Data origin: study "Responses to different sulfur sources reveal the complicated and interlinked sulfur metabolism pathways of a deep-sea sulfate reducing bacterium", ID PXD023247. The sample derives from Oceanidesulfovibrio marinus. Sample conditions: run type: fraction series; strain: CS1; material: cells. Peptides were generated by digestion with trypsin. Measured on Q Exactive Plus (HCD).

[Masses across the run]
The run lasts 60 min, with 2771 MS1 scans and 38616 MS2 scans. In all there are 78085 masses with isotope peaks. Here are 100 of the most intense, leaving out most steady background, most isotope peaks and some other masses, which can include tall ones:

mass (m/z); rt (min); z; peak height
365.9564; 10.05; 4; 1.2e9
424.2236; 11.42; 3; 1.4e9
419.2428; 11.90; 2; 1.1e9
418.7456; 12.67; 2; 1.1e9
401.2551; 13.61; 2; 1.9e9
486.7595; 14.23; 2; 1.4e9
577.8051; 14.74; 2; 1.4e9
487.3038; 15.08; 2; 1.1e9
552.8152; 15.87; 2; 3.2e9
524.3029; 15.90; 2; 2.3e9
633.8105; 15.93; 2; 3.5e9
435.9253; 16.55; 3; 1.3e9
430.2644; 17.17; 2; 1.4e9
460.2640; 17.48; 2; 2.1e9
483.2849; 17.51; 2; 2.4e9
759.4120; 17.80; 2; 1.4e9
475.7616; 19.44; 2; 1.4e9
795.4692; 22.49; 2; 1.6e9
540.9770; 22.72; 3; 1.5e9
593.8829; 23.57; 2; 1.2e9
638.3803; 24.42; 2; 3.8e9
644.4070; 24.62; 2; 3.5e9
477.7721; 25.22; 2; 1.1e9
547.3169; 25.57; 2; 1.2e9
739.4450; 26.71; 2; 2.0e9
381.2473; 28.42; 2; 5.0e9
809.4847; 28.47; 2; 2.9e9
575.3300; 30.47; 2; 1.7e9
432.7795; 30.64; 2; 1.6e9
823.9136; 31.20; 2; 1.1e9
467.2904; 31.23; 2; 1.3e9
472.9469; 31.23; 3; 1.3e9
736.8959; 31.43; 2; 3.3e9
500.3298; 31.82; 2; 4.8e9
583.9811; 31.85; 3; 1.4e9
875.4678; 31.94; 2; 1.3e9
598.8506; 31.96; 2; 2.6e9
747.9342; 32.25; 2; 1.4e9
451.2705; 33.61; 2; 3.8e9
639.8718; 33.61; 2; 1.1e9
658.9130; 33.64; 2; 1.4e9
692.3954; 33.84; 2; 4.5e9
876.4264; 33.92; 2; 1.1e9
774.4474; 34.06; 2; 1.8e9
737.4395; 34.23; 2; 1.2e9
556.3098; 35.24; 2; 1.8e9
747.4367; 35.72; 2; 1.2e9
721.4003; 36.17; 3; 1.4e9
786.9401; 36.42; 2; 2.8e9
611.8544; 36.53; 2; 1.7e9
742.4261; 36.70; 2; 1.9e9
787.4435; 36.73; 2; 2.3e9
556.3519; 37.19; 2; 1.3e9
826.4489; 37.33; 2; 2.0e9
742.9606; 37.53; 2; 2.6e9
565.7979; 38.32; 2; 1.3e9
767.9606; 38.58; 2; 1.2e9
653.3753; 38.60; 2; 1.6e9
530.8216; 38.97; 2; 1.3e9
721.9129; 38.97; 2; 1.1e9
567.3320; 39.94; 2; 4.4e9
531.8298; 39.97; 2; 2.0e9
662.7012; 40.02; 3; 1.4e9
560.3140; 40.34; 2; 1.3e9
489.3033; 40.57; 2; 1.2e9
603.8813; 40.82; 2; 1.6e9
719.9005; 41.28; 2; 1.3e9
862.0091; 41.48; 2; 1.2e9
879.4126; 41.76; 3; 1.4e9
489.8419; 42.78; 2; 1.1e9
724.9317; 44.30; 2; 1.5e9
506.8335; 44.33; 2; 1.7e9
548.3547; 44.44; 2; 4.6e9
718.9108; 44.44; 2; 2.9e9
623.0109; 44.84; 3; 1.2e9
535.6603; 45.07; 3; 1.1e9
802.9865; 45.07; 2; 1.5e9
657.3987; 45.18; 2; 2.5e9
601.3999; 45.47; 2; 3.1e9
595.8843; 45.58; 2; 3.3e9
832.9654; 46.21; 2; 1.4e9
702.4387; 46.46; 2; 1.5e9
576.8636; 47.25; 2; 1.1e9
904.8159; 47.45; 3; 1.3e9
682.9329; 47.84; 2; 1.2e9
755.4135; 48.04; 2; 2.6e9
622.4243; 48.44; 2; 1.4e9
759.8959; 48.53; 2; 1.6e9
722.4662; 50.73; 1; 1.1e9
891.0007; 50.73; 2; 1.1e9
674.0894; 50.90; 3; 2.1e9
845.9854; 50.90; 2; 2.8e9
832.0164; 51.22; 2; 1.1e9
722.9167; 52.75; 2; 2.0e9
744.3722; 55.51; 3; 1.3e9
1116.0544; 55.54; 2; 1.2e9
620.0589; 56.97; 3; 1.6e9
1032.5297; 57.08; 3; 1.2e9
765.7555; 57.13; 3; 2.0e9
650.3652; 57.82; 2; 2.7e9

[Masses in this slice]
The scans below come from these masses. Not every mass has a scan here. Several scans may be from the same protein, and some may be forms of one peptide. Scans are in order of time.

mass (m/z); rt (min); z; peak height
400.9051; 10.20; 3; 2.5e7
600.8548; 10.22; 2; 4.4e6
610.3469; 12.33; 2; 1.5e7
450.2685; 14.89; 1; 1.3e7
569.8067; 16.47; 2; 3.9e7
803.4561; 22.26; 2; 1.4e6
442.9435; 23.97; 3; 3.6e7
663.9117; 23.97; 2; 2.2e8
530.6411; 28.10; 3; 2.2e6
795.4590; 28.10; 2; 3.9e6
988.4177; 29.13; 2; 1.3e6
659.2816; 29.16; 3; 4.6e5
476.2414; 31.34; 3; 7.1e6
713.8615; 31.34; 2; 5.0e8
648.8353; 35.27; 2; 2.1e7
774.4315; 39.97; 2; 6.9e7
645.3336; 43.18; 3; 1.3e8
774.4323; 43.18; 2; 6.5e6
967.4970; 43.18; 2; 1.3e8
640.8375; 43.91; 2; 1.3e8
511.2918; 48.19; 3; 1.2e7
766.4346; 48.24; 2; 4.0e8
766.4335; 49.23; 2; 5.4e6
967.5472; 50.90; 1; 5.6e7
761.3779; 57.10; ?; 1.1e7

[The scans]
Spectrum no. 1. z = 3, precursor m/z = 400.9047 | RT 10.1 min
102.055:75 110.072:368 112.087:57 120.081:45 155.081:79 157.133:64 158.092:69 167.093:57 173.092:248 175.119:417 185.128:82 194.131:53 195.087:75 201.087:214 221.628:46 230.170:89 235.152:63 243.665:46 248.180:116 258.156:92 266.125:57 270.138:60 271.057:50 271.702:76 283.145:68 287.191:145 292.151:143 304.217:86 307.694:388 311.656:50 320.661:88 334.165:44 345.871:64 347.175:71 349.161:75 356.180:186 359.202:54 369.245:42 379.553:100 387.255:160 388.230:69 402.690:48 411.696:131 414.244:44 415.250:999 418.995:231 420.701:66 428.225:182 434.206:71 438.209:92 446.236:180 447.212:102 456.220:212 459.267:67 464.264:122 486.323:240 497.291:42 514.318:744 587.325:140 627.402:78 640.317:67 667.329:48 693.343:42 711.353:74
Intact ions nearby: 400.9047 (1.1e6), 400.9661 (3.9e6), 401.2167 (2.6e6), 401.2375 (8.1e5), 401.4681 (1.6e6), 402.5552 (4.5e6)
Identified fragments:
* 175.119 = y1
* 307.694 = b3^2+
* 587.325 = y5
* 464.264 = b6^2+
* 230.170 = tag ion
* 388.230 = y3
* 158.092 = y1-NH3
* 459.267 = y4
* 112.087 = Imm-R-NH3
Ranked matches:
- [+229.1629]-RLDQANVR	99%
Source protein: Sensory/regulatory protein RpfC (DQK91_00785, A0A6P1ZMH7)

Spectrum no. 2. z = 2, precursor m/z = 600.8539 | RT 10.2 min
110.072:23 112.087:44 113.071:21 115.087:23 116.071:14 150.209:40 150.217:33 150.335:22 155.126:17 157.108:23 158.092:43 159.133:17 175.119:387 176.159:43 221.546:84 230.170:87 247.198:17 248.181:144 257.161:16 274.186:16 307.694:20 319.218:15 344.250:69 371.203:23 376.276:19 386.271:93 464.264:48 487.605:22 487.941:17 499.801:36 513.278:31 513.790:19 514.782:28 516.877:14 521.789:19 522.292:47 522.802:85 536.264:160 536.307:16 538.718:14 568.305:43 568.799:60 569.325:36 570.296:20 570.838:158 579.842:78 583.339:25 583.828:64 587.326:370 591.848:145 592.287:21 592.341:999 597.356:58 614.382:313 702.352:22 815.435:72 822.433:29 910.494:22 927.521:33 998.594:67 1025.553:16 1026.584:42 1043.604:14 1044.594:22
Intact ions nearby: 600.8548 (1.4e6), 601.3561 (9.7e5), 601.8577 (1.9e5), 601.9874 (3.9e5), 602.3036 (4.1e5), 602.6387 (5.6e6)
Same neutral mass as scan 1, in a different charge state and at about the same time. Shared peaks include that scan's b6^2+, y1 and y5.
Identified fragments:
* 592.341 = precursor-NH3^2+
* 175.119 = y1
* 587.326 = y5
* 614.382 = b3
* 591.848 = precursor-H2O^2+
* 386.271 = b1
* 230.170 = tag ion
* 815.435 = y7
* 998.594 = a7
* 597.356 = b3-NH3
* 464.264 = b6^2+
* 112.087 = Imm-R-NH3
* 158.092 = y1-NH3
* 1026.584 = b7
* 927.521 = b6
* 371.203 = y3-NH3
* 157.108 = y1-H2O
* 702.352 = y6
* 910.494 = b6-NH3
* 570.296 = y5-NH3
* 274.186 = y2
* 257.161 = y2-NH3
Ranked matches:
- [+229.1629]-RLDQANVR	95%
Source protein: Sensory/regulatory protein RpfC (DQK91_00785, A0A6P1ZMH7)

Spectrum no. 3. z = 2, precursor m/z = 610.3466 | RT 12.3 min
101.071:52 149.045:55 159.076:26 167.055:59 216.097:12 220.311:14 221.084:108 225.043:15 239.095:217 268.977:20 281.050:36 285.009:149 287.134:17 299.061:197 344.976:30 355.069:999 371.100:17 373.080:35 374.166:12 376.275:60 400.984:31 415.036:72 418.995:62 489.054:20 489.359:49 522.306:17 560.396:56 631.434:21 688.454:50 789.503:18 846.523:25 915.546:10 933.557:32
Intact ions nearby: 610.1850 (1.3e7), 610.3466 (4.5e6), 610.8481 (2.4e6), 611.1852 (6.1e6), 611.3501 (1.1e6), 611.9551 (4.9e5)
Identified fragments:
* 376.275 = y1
* 560.396 = y3
* 101.071 = Imm-Q
* 688.454 = y5
* 489.359 = y2
* 933.557 = y8
* 159.076 = b2
* 846.523 = y7
* 631.434 = y4
* 789.503 = y6
* 287.134 = b3
* 522.306 = y9-H2O^2+
* 374.166 = b4
* 915.546 = y8-H2O
Ranked matches:
- SAQSGTGAALK[+229.1629]	99%
Source protein: CoB--CoM heterodisulfide reductase iron-sulfur subunit A family protein (DQK91_00235, A0A6P1ZKR0)

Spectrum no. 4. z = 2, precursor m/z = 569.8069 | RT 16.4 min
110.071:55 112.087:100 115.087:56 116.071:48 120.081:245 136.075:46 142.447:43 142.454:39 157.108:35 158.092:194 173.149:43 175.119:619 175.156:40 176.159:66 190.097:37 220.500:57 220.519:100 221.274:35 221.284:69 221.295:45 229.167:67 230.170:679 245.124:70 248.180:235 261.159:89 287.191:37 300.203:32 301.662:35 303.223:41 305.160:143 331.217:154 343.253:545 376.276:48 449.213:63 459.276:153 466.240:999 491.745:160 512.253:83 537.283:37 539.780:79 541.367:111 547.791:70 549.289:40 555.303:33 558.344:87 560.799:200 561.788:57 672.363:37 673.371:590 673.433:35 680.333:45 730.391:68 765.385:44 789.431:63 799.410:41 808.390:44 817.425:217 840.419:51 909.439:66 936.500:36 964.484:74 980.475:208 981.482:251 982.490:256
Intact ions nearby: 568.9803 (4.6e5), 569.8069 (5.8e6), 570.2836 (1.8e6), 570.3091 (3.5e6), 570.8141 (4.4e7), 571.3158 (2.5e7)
Identified fragments:
* 466.240 = y4
* 230.170 = tag ion
* 175.119 = y1
* 673.371 = b4
* 120.081 = Imm-F
* 817.425 = b6
* 560.799 = precursor-H2O^2+
* 158.092 = y1-NH3
* 331.217 = b1
* 459.276 = b2
* 305.160 = y2-NH3
* 112.087 = Imm-R-NH3
* 558.344 = b3
* 964.484 = b7
* 730.391 = b5
* 789.431 = a6
* 449.213 = y4-NH3
* 680.333 = y6
* 808.390 = y7
* 303.223 = a1
* 799.410 = b6-H2O
* 936.500 = a7
* 157.108 = y1-H2O
Ranked matches:
- [+229.1629]-TQVDGSFR	99%
Source protein: Sensory/regulatory protein RpfC (DQK91_00785, A0A6P1ZMH7)

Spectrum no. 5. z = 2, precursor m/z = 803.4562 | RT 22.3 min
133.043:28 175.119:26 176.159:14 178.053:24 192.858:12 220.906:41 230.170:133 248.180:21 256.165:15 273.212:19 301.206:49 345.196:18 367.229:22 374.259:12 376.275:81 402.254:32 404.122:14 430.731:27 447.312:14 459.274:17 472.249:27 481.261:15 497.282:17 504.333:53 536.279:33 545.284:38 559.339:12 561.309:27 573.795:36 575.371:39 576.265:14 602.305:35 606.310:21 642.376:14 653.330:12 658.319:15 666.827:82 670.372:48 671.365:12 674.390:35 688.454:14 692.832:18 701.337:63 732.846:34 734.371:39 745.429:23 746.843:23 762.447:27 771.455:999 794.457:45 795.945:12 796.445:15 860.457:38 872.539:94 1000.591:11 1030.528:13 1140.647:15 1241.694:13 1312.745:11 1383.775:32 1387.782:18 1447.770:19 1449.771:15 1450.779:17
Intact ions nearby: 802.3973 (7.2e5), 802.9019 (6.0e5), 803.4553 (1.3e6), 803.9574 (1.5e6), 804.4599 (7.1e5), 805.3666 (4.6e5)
Identified fragments:
* 771.455 = precursor-CH4SO^2+
* 230.170 = tag ion
* 872.539 = y7
* 376.275 = y1
* 504.333 = y3
* 301.206 = b1
* 670.372 = b5-CH4SO
* 734.371 = b5
* 575.371 = y4
* 402.254 = b2
* 606.310 = b4
* 273.212 = a1
* 459.274 = b3
* 1140.647 = y10-CH4SO
* 688.454 = y5
* 447.312 = y2
* 1241.694 = y11-CH4SO
* 374.259 = a2
* 1000.591 = y8
Ranked matches:
- [+229.1629]-ATGM[+15.9949]QPSLAGAK[+229.1629]	99%
Source protein: CoB--CoM heterodisulfide reductase iron-sulfur subunit A family protein (DQK91_00235, A0A6P1ZKR0)

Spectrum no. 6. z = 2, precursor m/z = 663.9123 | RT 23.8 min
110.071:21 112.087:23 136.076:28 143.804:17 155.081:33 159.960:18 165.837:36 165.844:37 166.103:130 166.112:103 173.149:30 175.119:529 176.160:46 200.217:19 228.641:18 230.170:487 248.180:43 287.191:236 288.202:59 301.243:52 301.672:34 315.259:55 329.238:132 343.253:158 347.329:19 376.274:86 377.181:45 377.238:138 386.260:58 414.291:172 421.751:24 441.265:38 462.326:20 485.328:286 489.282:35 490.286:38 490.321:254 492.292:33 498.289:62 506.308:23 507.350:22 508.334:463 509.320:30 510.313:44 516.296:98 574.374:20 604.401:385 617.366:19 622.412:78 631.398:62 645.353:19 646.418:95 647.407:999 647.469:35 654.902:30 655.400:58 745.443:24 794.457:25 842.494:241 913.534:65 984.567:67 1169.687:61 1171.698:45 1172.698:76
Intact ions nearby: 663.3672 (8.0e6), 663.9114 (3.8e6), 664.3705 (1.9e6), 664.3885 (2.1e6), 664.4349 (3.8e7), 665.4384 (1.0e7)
Identified fragments:
* 230.170 = tag ion
* 485.328 = b3
* 842.494 = y6
* 414.291 = b2
* 343.253 = b1
* 376.274 = y1
* 984.567 = y8
* 913.534 = y7
* 631.398 = y4
* 655.400 = precursor-NH3^2+
* 315.259 = a1
* 654.902 = precursor-H2O^2+
* 745.443 = y5
* 421.751 = y6^2+
* 574.374 = y3
Ranked matches:
- [+229.1629]-IAAPNGPTK[+229.1629]	99%
Source protein: CoB--CoM heterodisulfide reductase iron-sulfur subunit A family protein (DQK91_00235, A0A6P1ZKR0)

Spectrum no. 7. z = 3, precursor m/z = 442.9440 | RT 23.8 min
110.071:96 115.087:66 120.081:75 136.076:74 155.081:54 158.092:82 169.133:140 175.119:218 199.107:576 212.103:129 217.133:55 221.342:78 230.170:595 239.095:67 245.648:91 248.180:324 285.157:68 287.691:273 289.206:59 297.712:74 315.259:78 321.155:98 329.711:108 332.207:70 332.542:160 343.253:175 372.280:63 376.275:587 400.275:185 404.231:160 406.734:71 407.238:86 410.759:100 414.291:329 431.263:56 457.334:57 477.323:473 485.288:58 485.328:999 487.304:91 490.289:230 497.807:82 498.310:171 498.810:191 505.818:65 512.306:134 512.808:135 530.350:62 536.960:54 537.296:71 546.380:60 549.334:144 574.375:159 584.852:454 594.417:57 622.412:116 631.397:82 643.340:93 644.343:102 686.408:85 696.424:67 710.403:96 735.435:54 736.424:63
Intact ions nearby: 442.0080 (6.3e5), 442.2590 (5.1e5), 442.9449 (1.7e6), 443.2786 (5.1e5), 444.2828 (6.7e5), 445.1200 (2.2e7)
The same neutral mass as scan 6, at another charge and at about the same time. The peaks in common include that scan's b1, b2, b3, y1, y3 and y4.
Identified fragments:
* 485.328 = b3
* 230.170 = tag ion
* 376.275 = y1
* 477.323 = y2
* 414.291 = b2
* 287.691 = y3^2+
* 343.253 = b1
* 574.375 = y3
* 631.397 = y4
* 315.259 = a1
* 696.424 = b5
* 736.424 = b6-NH3
* 457.334 = a3
* 735.435 = b6-H2O
Ranked matches:
- [+229.1629]-IAAPNGPTK[+229.1629]	99%
Source protein: CoB--CoM heterodisulfide reductase iron-sulfur subunit A family protein (DQK91_00235, A0A6P1ZKR0)

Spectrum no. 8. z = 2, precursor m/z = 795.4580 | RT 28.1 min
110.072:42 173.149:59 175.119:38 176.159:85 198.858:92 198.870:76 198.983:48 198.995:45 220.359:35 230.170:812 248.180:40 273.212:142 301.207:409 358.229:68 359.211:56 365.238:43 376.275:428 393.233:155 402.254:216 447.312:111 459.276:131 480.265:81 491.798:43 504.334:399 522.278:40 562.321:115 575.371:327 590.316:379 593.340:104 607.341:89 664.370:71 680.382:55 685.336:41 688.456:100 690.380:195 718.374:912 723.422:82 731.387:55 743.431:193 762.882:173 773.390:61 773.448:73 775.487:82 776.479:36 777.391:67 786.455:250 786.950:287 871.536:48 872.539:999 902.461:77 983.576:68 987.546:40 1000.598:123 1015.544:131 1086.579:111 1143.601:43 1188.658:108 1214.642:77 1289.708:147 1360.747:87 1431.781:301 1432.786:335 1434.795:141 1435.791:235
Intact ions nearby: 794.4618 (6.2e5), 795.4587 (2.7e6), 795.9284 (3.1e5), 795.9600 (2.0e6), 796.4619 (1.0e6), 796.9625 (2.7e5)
Compared with scan 5, this peptide measures about 16.00 Da lighter. Recurring here: scan 5's b3, y1, y2, y3, y4, y5, y7 and y8. Shifted by that mass: scan 5's b4 to 590.316, b5 to 718.374.
Identified fragments:
* 872.539 = y7
* 718.374 = b5
* 230.170 = tag ion
* 376.275 = y1
* 301.207 = b1
* 504.334 = y3
* 590.316 = b4
* 575.371 = y4
* 786.950 = precursor-NH3^2+
* 786.455 = precursor-H2O^2+
* 402.254 = b2
* 690.380 = a5
* 1289.708 = y11
* 273.212 = a1
* 1015.544 = b8
* 459.276 = b3
* 1000.598 = y8
* 562.321 = a4
* 447.312 = y2
* 1086.579 = b9
* 1188.658 = y10
* 688.456 = y5
* 775.487 = y6
* 902.461 = b7
* 1214.642 = b11
* 983.576 = y8-NH3
* 491.798 = y8-H2O^2+
* 1143.601 = b10
* 987.546 = a8
Ranked matches:
- [+229.1629]-ATGMQPSLAGAK[+229.1629]	99%
Source protein: CoB--CoM heterodisulfide reductase iron-sulfur subunit A family protein (DQK91_00235, A0A6P1ZKR0)

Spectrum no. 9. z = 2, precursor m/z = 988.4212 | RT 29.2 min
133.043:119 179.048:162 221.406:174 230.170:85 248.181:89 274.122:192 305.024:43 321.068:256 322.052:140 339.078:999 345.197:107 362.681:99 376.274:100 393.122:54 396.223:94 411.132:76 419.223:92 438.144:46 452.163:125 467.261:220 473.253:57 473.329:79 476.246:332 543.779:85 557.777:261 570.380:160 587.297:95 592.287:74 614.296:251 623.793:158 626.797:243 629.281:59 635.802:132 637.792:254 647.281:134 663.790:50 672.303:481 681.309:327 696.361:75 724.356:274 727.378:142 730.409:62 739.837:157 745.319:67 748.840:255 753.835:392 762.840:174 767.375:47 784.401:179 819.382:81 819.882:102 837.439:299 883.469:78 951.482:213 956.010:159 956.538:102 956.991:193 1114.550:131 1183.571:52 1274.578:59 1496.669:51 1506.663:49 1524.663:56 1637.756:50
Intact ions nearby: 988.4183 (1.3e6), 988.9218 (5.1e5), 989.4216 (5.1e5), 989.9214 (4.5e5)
Identified fragments:
* 339.078 = y2
* 672.303 = b9-H2O^2+
* 753.835 = b10-H2O^2+
* 476.246 = b6^2+
* 681.309 = b9^2+
* 837.439 = b5
* 724.356 = b4
* 557.777 = b7^2+
* 321.068 = y2-H2O
* 637.792 = b8^2+
* 951.482 = b6
* 274.122 = internal-IC[+57.0215]
* 762.840 = b10^2+
* 179.048 = y1
* 1114.550 = b7
* 452.163 = y3
* 133.043 = Imm-C(cam)
* 345.197 = b1
* 819.882 = b11^2+ M+1
* 587.297 = b3
* 230.170 = tag ion
* 819.382 = b11^2+
* 411.132 = internal-YC[+57.0215]S
* 696.361 = a4
* 1274.578 = b8
* 629.281 = b8-NH3^2+
* 473.253 = b2
* 1524.663 = b10
* 393.122 = internal-YC[+57.0215]S-H2O
* 1496.669 = a10
* 1637.756 = b11
* 1506.663 = b10-H2O
* 438.144 = internal-NYC[+57.0215]
Ranked matches:
- [+229.1629]-DQNHLNYC[+57.0215]SYIC[+57.0215]C[+57.0215]	99%
Source protein: CoB--CoM heterodisulfide reductase iron-sulfur subunit A family protein (DQK91_00235, A0A6P1ZKR0)

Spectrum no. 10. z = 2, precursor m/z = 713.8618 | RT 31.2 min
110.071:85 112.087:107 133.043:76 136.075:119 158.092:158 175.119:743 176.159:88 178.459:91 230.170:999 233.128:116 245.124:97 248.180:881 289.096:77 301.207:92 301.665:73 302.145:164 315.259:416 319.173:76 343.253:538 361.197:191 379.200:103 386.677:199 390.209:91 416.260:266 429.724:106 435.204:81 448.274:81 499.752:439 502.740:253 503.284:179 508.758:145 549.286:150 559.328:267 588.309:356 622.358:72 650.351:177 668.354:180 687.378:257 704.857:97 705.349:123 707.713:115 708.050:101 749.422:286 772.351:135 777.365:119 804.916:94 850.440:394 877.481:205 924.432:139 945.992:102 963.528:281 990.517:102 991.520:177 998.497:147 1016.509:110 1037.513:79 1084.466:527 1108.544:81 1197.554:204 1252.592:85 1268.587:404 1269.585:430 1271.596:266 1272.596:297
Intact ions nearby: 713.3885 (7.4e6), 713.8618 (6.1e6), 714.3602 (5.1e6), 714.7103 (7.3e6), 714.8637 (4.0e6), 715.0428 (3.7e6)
Identified fragments:
* 230.170 = tag ion
* 175.119 = y1
* 343.253 = b1
* 1084.466 = y9
* 315.259 = a1
* 749.422 = b4
* 877.481 = b5
* 503.284 = b2
* 650.351 = b3
* 302.145 = y3-NH3
* 158.092 = y1-NH3
* 924.432 = y8
* 705.349 = precursor-NH3^2+
* 777.365 = y7
* 112.087 = Imm-R-NH3
* 245.124 = y2-NH3
* 704.857 = precursor-H2O^2+
* 390.209 = y4
* 1252.592 = b9
* 1108.544 = b7
* 1037.513 = b6
* 289.096 = internal-C[+57.0215]AG
* 133.043 = Imm-C(cam)
* 319.173 = y3
* 622.358 = a3
Ranked matches:
- [+229.1629]-IC[+57.0215]FVQC[+57.0215]AGSR	99%
Source protein: CoB--CoM heterodisulfide reductase iron-sulfur subunit A family protein (DQK91_00235, A0A6P1ZKR0)

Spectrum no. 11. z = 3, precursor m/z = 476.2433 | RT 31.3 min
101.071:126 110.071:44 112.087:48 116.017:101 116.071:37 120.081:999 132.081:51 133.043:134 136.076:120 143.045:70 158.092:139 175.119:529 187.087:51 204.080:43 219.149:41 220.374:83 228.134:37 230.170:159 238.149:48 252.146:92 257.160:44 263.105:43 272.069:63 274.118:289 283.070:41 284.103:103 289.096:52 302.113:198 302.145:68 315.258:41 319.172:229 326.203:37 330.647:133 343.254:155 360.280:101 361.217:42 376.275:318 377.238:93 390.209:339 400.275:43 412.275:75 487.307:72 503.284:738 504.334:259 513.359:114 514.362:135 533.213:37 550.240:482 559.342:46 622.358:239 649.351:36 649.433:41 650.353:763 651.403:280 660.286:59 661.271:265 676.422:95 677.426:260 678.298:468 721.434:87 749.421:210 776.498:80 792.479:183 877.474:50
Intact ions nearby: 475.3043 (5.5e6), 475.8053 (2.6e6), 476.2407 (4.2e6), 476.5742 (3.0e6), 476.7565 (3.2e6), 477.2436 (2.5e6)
The same neutral mass as scan 10, at another charge and at about the same time. The peaks in common include scan 10's b1, b2, b3, b4, b5, y1, y3 and y4.
Identified fragments:
* 120.081 = Imm-F
* 650.353 = b3
* 503.284 = b2
* 175.119 = y1
* 550.240 = y5
* 678.298 = y6
* 390.209 = y4
* 661.271 = y6-NH3
* 622.358 = a3
* 319.172 = y3
* 749.421 = b4
* 230.170 = tag ion
* 343.254 = b1
* 158.092 = y1-NH3
* 133.043 = Imm-C(cam)
* 330.647 = y6-H2O^2+
* 101.071 = Imm-Q
* 302.145 = y3-NH3
* 660.286 = y6-H2O
* 289.096 = internal-QC[+57.0215]
* 877.474 = b5
* 112.087 = Imm-R-NH3
* 315.258 = a1
* 228.134 = internal-VQ
* 533.213 = y5-NH3
Ranked matches:
- [+229.1629]-IC[+57.0215]FVQC[+57.0215]AGSR	99%
Source protein: CoB--CoM heterodisulfide reductase iron-sulfur subunit A family protein (DQK91_00235, A0A6P1ZKR0)

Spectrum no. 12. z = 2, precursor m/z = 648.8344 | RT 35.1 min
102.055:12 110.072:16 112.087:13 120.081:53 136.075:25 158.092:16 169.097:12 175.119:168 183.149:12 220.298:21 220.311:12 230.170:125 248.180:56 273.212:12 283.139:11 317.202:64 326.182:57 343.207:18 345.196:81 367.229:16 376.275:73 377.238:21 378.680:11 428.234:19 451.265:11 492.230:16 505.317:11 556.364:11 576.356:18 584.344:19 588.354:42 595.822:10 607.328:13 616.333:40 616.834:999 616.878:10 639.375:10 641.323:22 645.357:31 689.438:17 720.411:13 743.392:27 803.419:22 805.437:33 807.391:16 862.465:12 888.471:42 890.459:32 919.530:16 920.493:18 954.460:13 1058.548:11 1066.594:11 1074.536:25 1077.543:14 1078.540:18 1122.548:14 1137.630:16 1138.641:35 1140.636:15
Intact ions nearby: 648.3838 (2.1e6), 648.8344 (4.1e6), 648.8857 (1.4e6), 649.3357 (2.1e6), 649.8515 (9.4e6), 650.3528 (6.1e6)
Identified fragments:
* 616.834 = precursor-CH4SO^2+
* 175.119 = y1
* 230.170 = tag ion
* 345.196 = b1
* 317.202 = a1
* 326.182 = y3-NH3
* 120.081 = Imm-F
* 888.471 = y8-CH4SO
* 805.437 = y7
* 890.459 = b6-CH4SO
* 743.392 = b5-CH4SO
* 428.234 = b2-CH4SO
* 343.207 = y3
* 807.391 = b5
* 158.092 = y1-NH3
* 492.230 = b2
* 1122.548 = b8
* 112.087 = Imm-R-NH3
* 954.460 = b6
* 1058.548 = b8-CH4SO
Ranked matches:
- [+229.1629]-DM[+15.9949]PFAFPAR	99%
Source protein: CoB--CoM heterodisulfide reductase iron-sulfur subunit A family protein (DQK91_00235, A0A6P1ZKR0)

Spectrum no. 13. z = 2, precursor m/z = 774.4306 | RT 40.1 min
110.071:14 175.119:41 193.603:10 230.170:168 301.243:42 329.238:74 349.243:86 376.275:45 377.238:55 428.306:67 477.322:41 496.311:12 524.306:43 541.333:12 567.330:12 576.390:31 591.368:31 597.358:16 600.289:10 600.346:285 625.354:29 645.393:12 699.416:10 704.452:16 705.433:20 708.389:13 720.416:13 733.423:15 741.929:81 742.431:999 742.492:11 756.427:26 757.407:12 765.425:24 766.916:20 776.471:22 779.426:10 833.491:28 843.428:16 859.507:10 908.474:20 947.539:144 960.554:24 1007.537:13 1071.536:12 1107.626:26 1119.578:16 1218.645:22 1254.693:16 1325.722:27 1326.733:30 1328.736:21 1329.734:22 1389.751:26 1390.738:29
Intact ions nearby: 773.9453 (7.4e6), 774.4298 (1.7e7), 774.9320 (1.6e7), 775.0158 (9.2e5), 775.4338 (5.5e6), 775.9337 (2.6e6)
Identified fragments:
* 742.431 = precursor-CH4SO^2+
* 230.170 = tag ion
* 349.243 = a1
* 377.238 = b1
* 376.275 = y1
* 524.306 = b2
* 477.322 = y2
* 576.390 = y3
* 625.354 = b3
* 1107.626 = y8-CH4SO
* 960.554 = y7-CH4SO
* 765.425 = precursor-H2O^2+
* 776.471 = y5
* 705.433 = y4
* 908.474 = b6-CH4SO
* 843.428 = b5
* 597.358 = a3
* 1007.537 = b7-CH4SO
* 708.389 = b4-CH4SO
* 496.311 = a2
* 1071.536 = b7
* 779.426 = b5-CH4SO
* 859.507 = y6-CH4SO
Ranked matches:
- [+229.1629]-FFTM[+15.9949]AEVTK[+229.1629]	99%
Source protein: CoB--CoM heterodisulfide reductase iron-sulfur subunit A family protein (DQK91_00235, A0A6P1ZKR0)

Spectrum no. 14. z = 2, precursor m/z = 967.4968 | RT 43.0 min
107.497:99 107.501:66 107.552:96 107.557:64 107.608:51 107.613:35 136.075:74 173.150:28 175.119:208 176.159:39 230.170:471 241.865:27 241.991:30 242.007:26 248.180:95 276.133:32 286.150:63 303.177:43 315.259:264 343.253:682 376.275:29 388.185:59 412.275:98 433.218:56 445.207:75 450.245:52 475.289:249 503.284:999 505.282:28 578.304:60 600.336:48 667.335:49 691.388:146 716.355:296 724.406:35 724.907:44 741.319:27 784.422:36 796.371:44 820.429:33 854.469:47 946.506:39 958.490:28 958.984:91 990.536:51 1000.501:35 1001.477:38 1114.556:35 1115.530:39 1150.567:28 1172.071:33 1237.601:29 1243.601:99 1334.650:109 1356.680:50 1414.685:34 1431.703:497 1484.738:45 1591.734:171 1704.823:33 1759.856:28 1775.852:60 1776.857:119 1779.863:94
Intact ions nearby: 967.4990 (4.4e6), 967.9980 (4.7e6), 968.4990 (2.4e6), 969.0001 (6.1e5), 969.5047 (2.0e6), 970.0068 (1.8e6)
Identified fragments:
* 503.284 = b2
* 343.253 = b1
* 1431.703 = y12
* 230.170 = tag ion
* 716.355 = y12^2+
* 315.259 = a1
* 475.289 = a2
* 175.119 = y1
* 1591.734 = y13
* 691.388 = y5
* 1334.650 = y11
* 1243.601 = b9
* 958.984 = precursor-NH3^2+
* 286.150 = y2-NH3
* 578.304 = y4
* 433.218 = y3-NH3
* 450.245 = y3
* 990.536 = y8
* 1356.680 = b10
* 600.336 = b3
* 1484.738 = b11
* 796.371 = y13^2+
* 303.177 = y2
* 1001.477 = b7
* 784.422 = b5
* 1114.556 = b8
* 1414.685 = y12-NH3
* 820.429 = y6
* 276.133 = internal-QF
* 1237.601 = y10
* 958.490 = precursor-H2O^2+
* 1759.856 = b13
* 1150.567 = y9
Ranked matches:
- [+229.1629]-LC[+57.0215]PPSC[+57.0215]GLEIQFQR	99%
Source protein: CoB--CoM heterodisulfide reductase iron-sulfur subunit A family protein (DQK91_00235, A0A6P1ZKR0)

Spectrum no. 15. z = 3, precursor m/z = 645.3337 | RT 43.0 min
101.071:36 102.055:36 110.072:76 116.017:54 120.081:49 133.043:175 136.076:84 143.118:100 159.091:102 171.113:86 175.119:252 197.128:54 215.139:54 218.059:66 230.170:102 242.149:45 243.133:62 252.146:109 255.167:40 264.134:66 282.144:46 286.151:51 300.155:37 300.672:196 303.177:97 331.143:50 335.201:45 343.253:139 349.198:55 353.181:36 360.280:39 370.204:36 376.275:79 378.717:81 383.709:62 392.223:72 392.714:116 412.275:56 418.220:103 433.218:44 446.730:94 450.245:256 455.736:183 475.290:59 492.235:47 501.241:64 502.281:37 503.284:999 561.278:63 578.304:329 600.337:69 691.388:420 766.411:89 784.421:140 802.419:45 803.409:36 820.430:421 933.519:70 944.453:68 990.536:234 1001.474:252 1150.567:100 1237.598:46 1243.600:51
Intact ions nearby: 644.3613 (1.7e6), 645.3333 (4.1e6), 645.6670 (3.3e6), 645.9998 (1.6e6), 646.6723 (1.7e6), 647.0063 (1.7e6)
Same neutral mass as scan 14, in a different charge state and at about the same time. Shared peaks include that scan's y2, y3, y4, y5, y6, y8, y9 and y10.
Identified fragments:
* 503.284 = b2
* 820.430 = y6
* 691.388 = y5
* 578.304 = y4
* 450.245 = y3
* 1001.474 = b7
* 175.119 = y1
* 990.536 = y8
* 133.043 = Imm-C(cam)
* 784.421 = b5
* 343.253 = b1
* 230.170 = tag ion
* 143.118 = internal-GL-CO
* 1150.567 = y9
* 303.177 = y2
* 766.411 = b5-H2O
* 171.113 = internal-GL
* 933.519 = y7
* 600.337 = b3
* 944.453 = b6
* 264.134 = internal-PPS-H2O
* 218.059 = internal-C[+57.0215]G
* 561.278 = y4-NH3
* 243.133 = internal-LE
* 475.290 = a2
* 215.139 = internal-LE-CO
* 1243.600 = b9
* 286.151 = y2-NH3
* 331.143 = internal-C[+57.0215]GL
* 120.081 = Imm-F
* 282.144 = internal-PPS
* 1237.598 = y10
* 242.149 = internal-IQ
* 802.419 = y6-H2O
* 433.218 = y3-NH3
* 300.155 = internal-GLE
* 101.071 = Imm-Q
* 803.409 = y6-NH3
* 102.055 = Imm-E
Ranked matches:
- [+229.1629]-LC[+57.0215]PPSC[+57.0215]GLEIQFQR	99%
Source protein: CoB--CoM heterodisulfide reductase iron-sulfur subunit A family protein (DQK91_00235, A0A6P1ZKR0)

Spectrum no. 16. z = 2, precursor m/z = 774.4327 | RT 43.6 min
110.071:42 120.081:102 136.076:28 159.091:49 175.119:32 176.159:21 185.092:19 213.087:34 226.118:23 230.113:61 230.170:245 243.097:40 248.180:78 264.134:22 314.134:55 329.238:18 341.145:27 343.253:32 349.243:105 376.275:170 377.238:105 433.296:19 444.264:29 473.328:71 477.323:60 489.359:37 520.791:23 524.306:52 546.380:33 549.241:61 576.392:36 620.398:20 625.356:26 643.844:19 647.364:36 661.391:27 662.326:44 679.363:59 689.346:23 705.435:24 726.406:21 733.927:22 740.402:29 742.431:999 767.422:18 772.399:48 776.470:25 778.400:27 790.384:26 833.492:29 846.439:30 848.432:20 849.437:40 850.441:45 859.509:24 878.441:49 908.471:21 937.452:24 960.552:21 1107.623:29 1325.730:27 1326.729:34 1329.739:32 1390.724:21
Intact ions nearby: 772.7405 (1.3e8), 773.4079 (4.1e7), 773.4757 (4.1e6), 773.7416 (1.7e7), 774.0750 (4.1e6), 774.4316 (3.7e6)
Same precursor as scan 13, but 3 min later. The peaks in common include scan 13's b1, b2, b3, y1, y2, y3, y4 and y5.
Identified fragments:
* 742.431 = precursor-CH4SO^2+
* 230.170 = tag ion
* 376.275 = y1
* 377.238 = b1
* 349.243 = a1
* 120.081 = Imm-F
* 477.323 = y2
* 524.306 = b2
* 576.392 = y3
* 1107.623 = y8-CH4SO
* 625.356 = b3
* 776.470 = y5
* 859.509 = y6-CH4SO
* 705.435 = y4
* 960.552 = y7-CH4SO
* 908.471 = b6-CH4SO
Ranked matches:
- [+229.1629]-FFTM[+15.9949]AEVTK[+229.1629]	99%
Source protein: CoB--CoM heterodisulfide reductase iron-sulfur subunit A family protein (DQK91_00235, A0A6P1ZKR0)

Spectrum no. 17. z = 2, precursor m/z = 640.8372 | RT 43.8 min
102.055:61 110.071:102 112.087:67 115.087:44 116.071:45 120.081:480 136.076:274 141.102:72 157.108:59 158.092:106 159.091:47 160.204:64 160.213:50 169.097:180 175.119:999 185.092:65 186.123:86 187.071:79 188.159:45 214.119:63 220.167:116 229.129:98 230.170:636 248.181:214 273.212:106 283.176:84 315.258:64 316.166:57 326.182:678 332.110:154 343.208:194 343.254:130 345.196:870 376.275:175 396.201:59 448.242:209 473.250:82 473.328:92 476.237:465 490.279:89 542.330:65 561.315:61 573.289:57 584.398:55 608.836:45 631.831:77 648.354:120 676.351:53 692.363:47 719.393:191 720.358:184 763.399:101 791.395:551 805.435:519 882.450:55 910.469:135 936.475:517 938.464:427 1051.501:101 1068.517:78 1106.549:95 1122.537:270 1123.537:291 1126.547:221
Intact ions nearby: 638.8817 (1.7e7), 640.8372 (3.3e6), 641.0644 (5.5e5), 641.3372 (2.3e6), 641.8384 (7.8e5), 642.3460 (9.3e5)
Compared with scan 12, the neutral mass is about 15.99 Da lighter. The peaks in common include scan 12's b1, y1, y3 and y7. Moved by the same mass: that scan's b2 to 476.237, b5 to 791.395, b6 to 938.464, b8 to 1106.549.
Identified fragments:
* 175.119 = y1
* 345.196 = b1
* 326.182 = y3-NH3
* 230.170 = tag ion
* 791.395 = b5
* 805.435 = y7
* 936.475 = y8
* 120.081 = Imm-F
* 476.237 = b2
* 938.464 = b6
* 448.242 = a2
* 343.208 = y3
* 720.358 = b4
* 169.097 = internal-PA
* 910.469 = a6
* 158.092 = y1-NH3
* 763.399 = a5
* 229.129 = y2-NH3
* 1106.549 = b8
* 490.279 = y4
* 473.250 = y4-NH3
* 631.831 = precursor-H2O^2+
* 141.102 = internal-PA-CO
* 112.087 = Imm-R-NH3
* 561.315 = y5
* 157.108 = y1-H2O
* 316.166 = internal-PFA
* 573.289 = b3
* 692.363 = a4
Ranked matches:
- [+229.1629]-DMPFAFPAR	99%
Source protein: CoB--CoM heterodisulfide reductase iron-sulfur subunit A family protein (DQK91_00235, A0A6P1ZKR0)

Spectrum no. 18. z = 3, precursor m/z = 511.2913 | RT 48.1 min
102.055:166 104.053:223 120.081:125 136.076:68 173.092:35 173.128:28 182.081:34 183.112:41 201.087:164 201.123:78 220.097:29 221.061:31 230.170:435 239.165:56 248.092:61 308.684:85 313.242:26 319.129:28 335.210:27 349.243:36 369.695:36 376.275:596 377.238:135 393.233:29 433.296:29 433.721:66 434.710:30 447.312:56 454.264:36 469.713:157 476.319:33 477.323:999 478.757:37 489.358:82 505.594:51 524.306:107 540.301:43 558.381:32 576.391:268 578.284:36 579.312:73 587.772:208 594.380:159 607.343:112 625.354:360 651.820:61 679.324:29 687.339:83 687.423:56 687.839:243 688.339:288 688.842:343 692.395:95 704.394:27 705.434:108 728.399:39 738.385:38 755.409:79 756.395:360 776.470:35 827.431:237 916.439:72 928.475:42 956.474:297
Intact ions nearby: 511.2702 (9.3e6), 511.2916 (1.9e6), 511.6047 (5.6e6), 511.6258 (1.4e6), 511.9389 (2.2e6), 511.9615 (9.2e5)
Against scan 13, this peptide measures about 15.99 Da lighter. Shared peaks include that scan's b1, b2, b3, y1, y2, y3, y4 and y5. Shifted by that mass: that scan's b5 to 827.431.
Identified fragments:
* 477.323 = y2
* 376.275 = y1
* 230.170 = tag ion
* 625.354 = b3
* 756.395 = b4
* 956.474 = b6
* 576.391 = y3
* 827.431 = b5
* 104.053 = Imm-M
* 102.055 = Imm-E
* 201.087 = internal-AE
* 377.238 = b1
* 120.081 = Imm-F
* 607.343 = b3-H2O
* 705.434 = y4
* 524.306 = b2
* 201.123 = internal-VT
* 687.423 = y4-H2O
* 239.165 = y2^2+
* 928.475 = a6
* 183.112 = internal-VT-H2O
* 728.399 = a4
* 738.385 = b4-H2O
* 454.264 = y6^2+
* 349.243 = a1
* 173.092 = internal-AE-CO
* 776.470 = y5
* 558.381 = y3-H2O
* 173.128 = internal-VT-CO
Ranked matches:
- [+229.1629]-FFTMAEVTK[+229.1629]	99%
Source protein: CoB--CoM heterodisulfide reductase iron-sulfur subunit A family protein (DQK91_00235, A0A6P1ZKR0)

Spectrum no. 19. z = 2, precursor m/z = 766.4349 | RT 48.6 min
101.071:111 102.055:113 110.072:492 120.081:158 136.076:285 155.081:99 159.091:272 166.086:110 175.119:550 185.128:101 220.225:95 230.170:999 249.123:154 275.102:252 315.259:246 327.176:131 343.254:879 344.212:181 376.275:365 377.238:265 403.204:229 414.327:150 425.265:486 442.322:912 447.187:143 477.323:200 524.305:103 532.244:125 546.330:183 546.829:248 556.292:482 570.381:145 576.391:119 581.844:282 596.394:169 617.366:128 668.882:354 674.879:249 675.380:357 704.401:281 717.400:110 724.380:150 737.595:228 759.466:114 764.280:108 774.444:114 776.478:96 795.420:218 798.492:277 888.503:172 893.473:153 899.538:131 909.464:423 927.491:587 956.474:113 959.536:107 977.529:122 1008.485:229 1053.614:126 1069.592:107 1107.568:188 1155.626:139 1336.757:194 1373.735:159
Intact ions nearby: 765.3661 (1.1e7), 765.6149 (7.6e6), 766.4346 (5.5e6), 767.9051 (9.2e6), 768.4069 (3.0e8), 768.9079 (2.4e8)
The same neutral mass as scan 18, in a different charge state and at about the same time. The peaks in common include that scan's b1, b2, b6, y1, y2, y3 and y5.
Identified fragments:
* 230.170 = tag ion
* 376.275 = y1
* 377.238 = b1
* 477.323 = y2
* 344.212 = y4-H2O^2+
* 120.081 = Imm-F
* 1155.626 = y8
* 576.391 = y3
* 956.474 = b6
* 102.055 = Imm-E
* 524.305 = b2
* 776.478 = y5
Ranked matches:
- [+229.1629]-FFTMAEVTK[+229.1629]	90%
Source protein: CoB--CoM heterodisulfide reductase iron-sulfur subunit A family protein (DQK91_00235, A0A6P1ZKR0)
Likely also present: [+229.1629]-INIIDTPGHVDFTIEVER/3 at m/z 766.42, with y1 175.119, b3 570.381, b5 798.492, y7 893.473, b6 899.538, b8 1053.614, y9 1107.568

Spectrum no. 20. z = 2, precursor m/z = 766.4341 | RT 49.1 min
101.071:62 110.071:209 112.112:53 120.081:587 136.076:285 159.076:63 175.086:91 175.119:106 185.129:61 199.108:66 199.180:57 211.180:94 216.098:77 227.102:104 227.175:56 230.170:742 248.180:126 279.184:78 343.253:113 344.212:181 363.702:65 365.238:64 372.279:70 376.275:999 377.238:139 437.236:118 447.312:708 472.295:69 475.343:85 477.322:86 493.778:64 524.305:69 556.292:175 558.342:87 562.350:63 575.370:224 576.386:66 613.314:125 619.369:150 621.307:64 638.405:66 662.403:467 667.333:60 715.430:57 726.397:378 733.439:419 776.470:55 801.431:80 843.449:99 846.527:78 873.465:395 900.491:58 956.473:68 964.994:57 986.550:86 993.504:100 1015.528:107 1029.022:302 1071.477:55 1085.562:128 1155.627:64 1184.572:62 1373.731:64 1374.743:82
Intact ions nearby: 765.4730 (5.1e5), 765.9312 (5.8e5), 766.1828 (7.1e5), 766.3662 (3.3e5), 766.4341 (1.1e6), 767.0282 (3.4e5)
Same neutral mass as scan 18, at another charge. Shared peaks include scan 18's b1, b2, b6, y1, y2, y3 and y5.
Identified fragments:
* 376.275 = y1
* 230.170 = tag ion
* 120.081 = Imm-F
* 344.212 = y4-H2O^2+
* 377.238 = b1
* 477.322 = y2
* 524.305 = b2
* 956.473 = b6
* 576.386 = y3
* 1155.627 = y8
* 776.470 = y5
Ranked matches:
- [+229.1629]-FFTMAEVTK[+229.1629]	99%
Source protein: CoB--CoM heterodisulfide reductase iron-sulfur subunit A family protein (DQK91_00235, A0A6P1ZKR0)

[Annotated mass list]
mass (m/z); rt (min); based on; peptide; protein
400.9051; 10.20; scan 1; [+229.1629]-RLDQANVR; Sensory/regulatory protein RpfC (A0A6P1ZMH7)
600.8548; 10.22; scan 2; [+229.1629]-RLDQANVR; Sensory/regulatory protein RpfC (A0A6P1ZMH7)
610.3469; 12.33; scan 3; SAQSGTGAALK[+229.1629]; CoB--CoM heterodisulfide reductase iron-sulfur subunit A family protein (A0A6P1ZKR0)
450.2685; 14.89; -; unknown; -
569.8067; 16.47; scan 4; [+229.1629]-TQVDGSFR; Sensory/regulatory protein RpfC (A0A6P1ZMH7)
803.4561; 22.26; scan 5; [+229.1629]-ATGM[+15.9949]QPSLAGAK[+229.1629]; CoB--CoM heterodisulfide reductase iron-sulfur subunit A family protein (A0A6P1ZKR0)
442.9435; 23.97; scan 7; [+229.1629]-IAAPNGPTK[+229.1629]; CoB--CoM heterodisulfide reductase iron-sulfur subunit A family protein (A0A6P1ZKR0)
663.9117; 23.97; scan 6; [+229.1629]-IAAPNGPTK[+229.1629]; CoB--CoM heterodisulfide reductase iron-sulfur subunit A family protein (A0A6P1ZKR0)
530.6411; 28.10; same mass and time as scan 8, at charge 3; [+229.1629]-ATGMQPSLAGAK[+229.1629]; CoB--CoM heterodisulfide reductase iron-sulfur subunit A family protein (A0A6P1ZKR0)
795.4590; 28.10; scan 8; [+229.1629]-ATGMQPSLAGAK[+229.1629]; CoB--CoM heterodisulfide reductase iron-sulfur subunit A family protein (A0A6P1ZKR0)
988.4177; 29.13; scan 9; [+229.1629]-DQNHLNYC[+57.0215]SYIC[+57.0215]C[+57.0215]; CoB--CoM heterodisulfide reductase iron-sulfur subunit A family protein (A0A6P1ZKR0)
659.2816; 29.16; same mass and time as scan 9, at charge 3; [+229.1629]-DQNHLNYC[+57.0215]SYIC[+57.0215]C[+57.0215]; CoB--CoM heterodisulfide reductase iron-sulfur subunit A family protein (A0A6P1ZKR0)
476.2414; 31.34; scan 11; [+229.1629]-IC[+57.0215]FVQC[+57.0215]AGSR; CoB--CoM heterodisulfide reductase iron-sulfur subunit A family protein (A0A6P1ZKR0)
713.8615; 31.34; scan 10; [+229.1629]-IC[+57.0215]FVQC[+57.0215]AGSR; CoB--CoM heterodisulfide reductase iron-sulfur subunit A family protein (A0A6P1ZKR0)
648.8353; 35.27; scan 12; [+229.1629]-DM[+15.9949]PFAFPAR; CoB--CoM heterodisulfide reductase iron-sulfur subunit A family protein (A0A6P1ZKR0)
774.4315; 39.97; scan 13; [+229.1629]-FFTM[+15.9949]AEVTK[+229.1629]; CoB--CoM heterodisulfide reductase iron-sulfur subunit A family protein (A0A6P1ZKR0)
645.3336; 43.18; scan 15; [+229.1629]-LC[+57.0215]PPSC[+57.0215]GLEIQFQR; CoB--CoM heterodisulfide reductase iron-sulfur subunit A family protein (A0A6P1ZKR0)
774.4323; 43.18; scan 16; [+229.1629]-FFTM[+15.9949]AEVTK[+229.1629]; CoB--CoM heterodisulfide reductase iron-sulfur subunit A family protein (A0A6P1ZKR0)
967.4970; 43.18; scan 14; [+229.1629]-LC[+57.0215]PPSC[+57.0215]GLEIQFQR; CoB--CoM heterodisulfide reductase iron-sulfur subunit A family protein (A0A6P1ZKR0)
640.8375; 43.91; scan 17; [+229.1629]-DMPFAFPAR; CoB--CoM heterodisulfide reductase iron-sulfur subunit A family protein (A0A6P1ZKR0)
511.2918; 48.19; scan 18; [+229.1629]-FFTMAEVTK[+229.1629]; CoB--CoM heterodisulfide reductase iron-sulfur subunit A family protein (A0A6P1ZKR0)
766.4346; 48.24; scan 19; [+229.1629]-FFTMAEVTK[+229.1629]; CoB--CoM heterodisulfide reductase iron-sulfur subunit A family protein (A0A6P1ZKR0)
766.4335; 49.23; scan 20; [+229.1629]-FFTMAEVTK[+229.1629]; CoB--CoM heterodisulfide reductase iron-sulfur subunit A family protein (A0A6P1ZKR0)
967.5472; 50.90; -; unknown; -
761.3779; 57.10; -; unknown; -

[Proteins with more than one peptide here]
- Scans 1, 2 and 4: 2 peptides of Sensory/regulatory protein RpfC (DQK91_00785, A0A6P1ZMH7). These scans cover residues 181-188 and 648-655 of its 1008 residues.
- Scans 3, 5, 6, 7, 8, 9, 10, 11, 12, 13, 14, 15, 16, 17, 18, 19 and 20: 8 peptides of CoB--CoM heterodisulfide reductase iron-sulfur subunit A family protein (DQK91_00235, A0A6P1ZKR0). These scans cover residues 51-64, 73-81, 135-143, 215-223, 238-260, 346-357 and 393-403 of its 411 residues.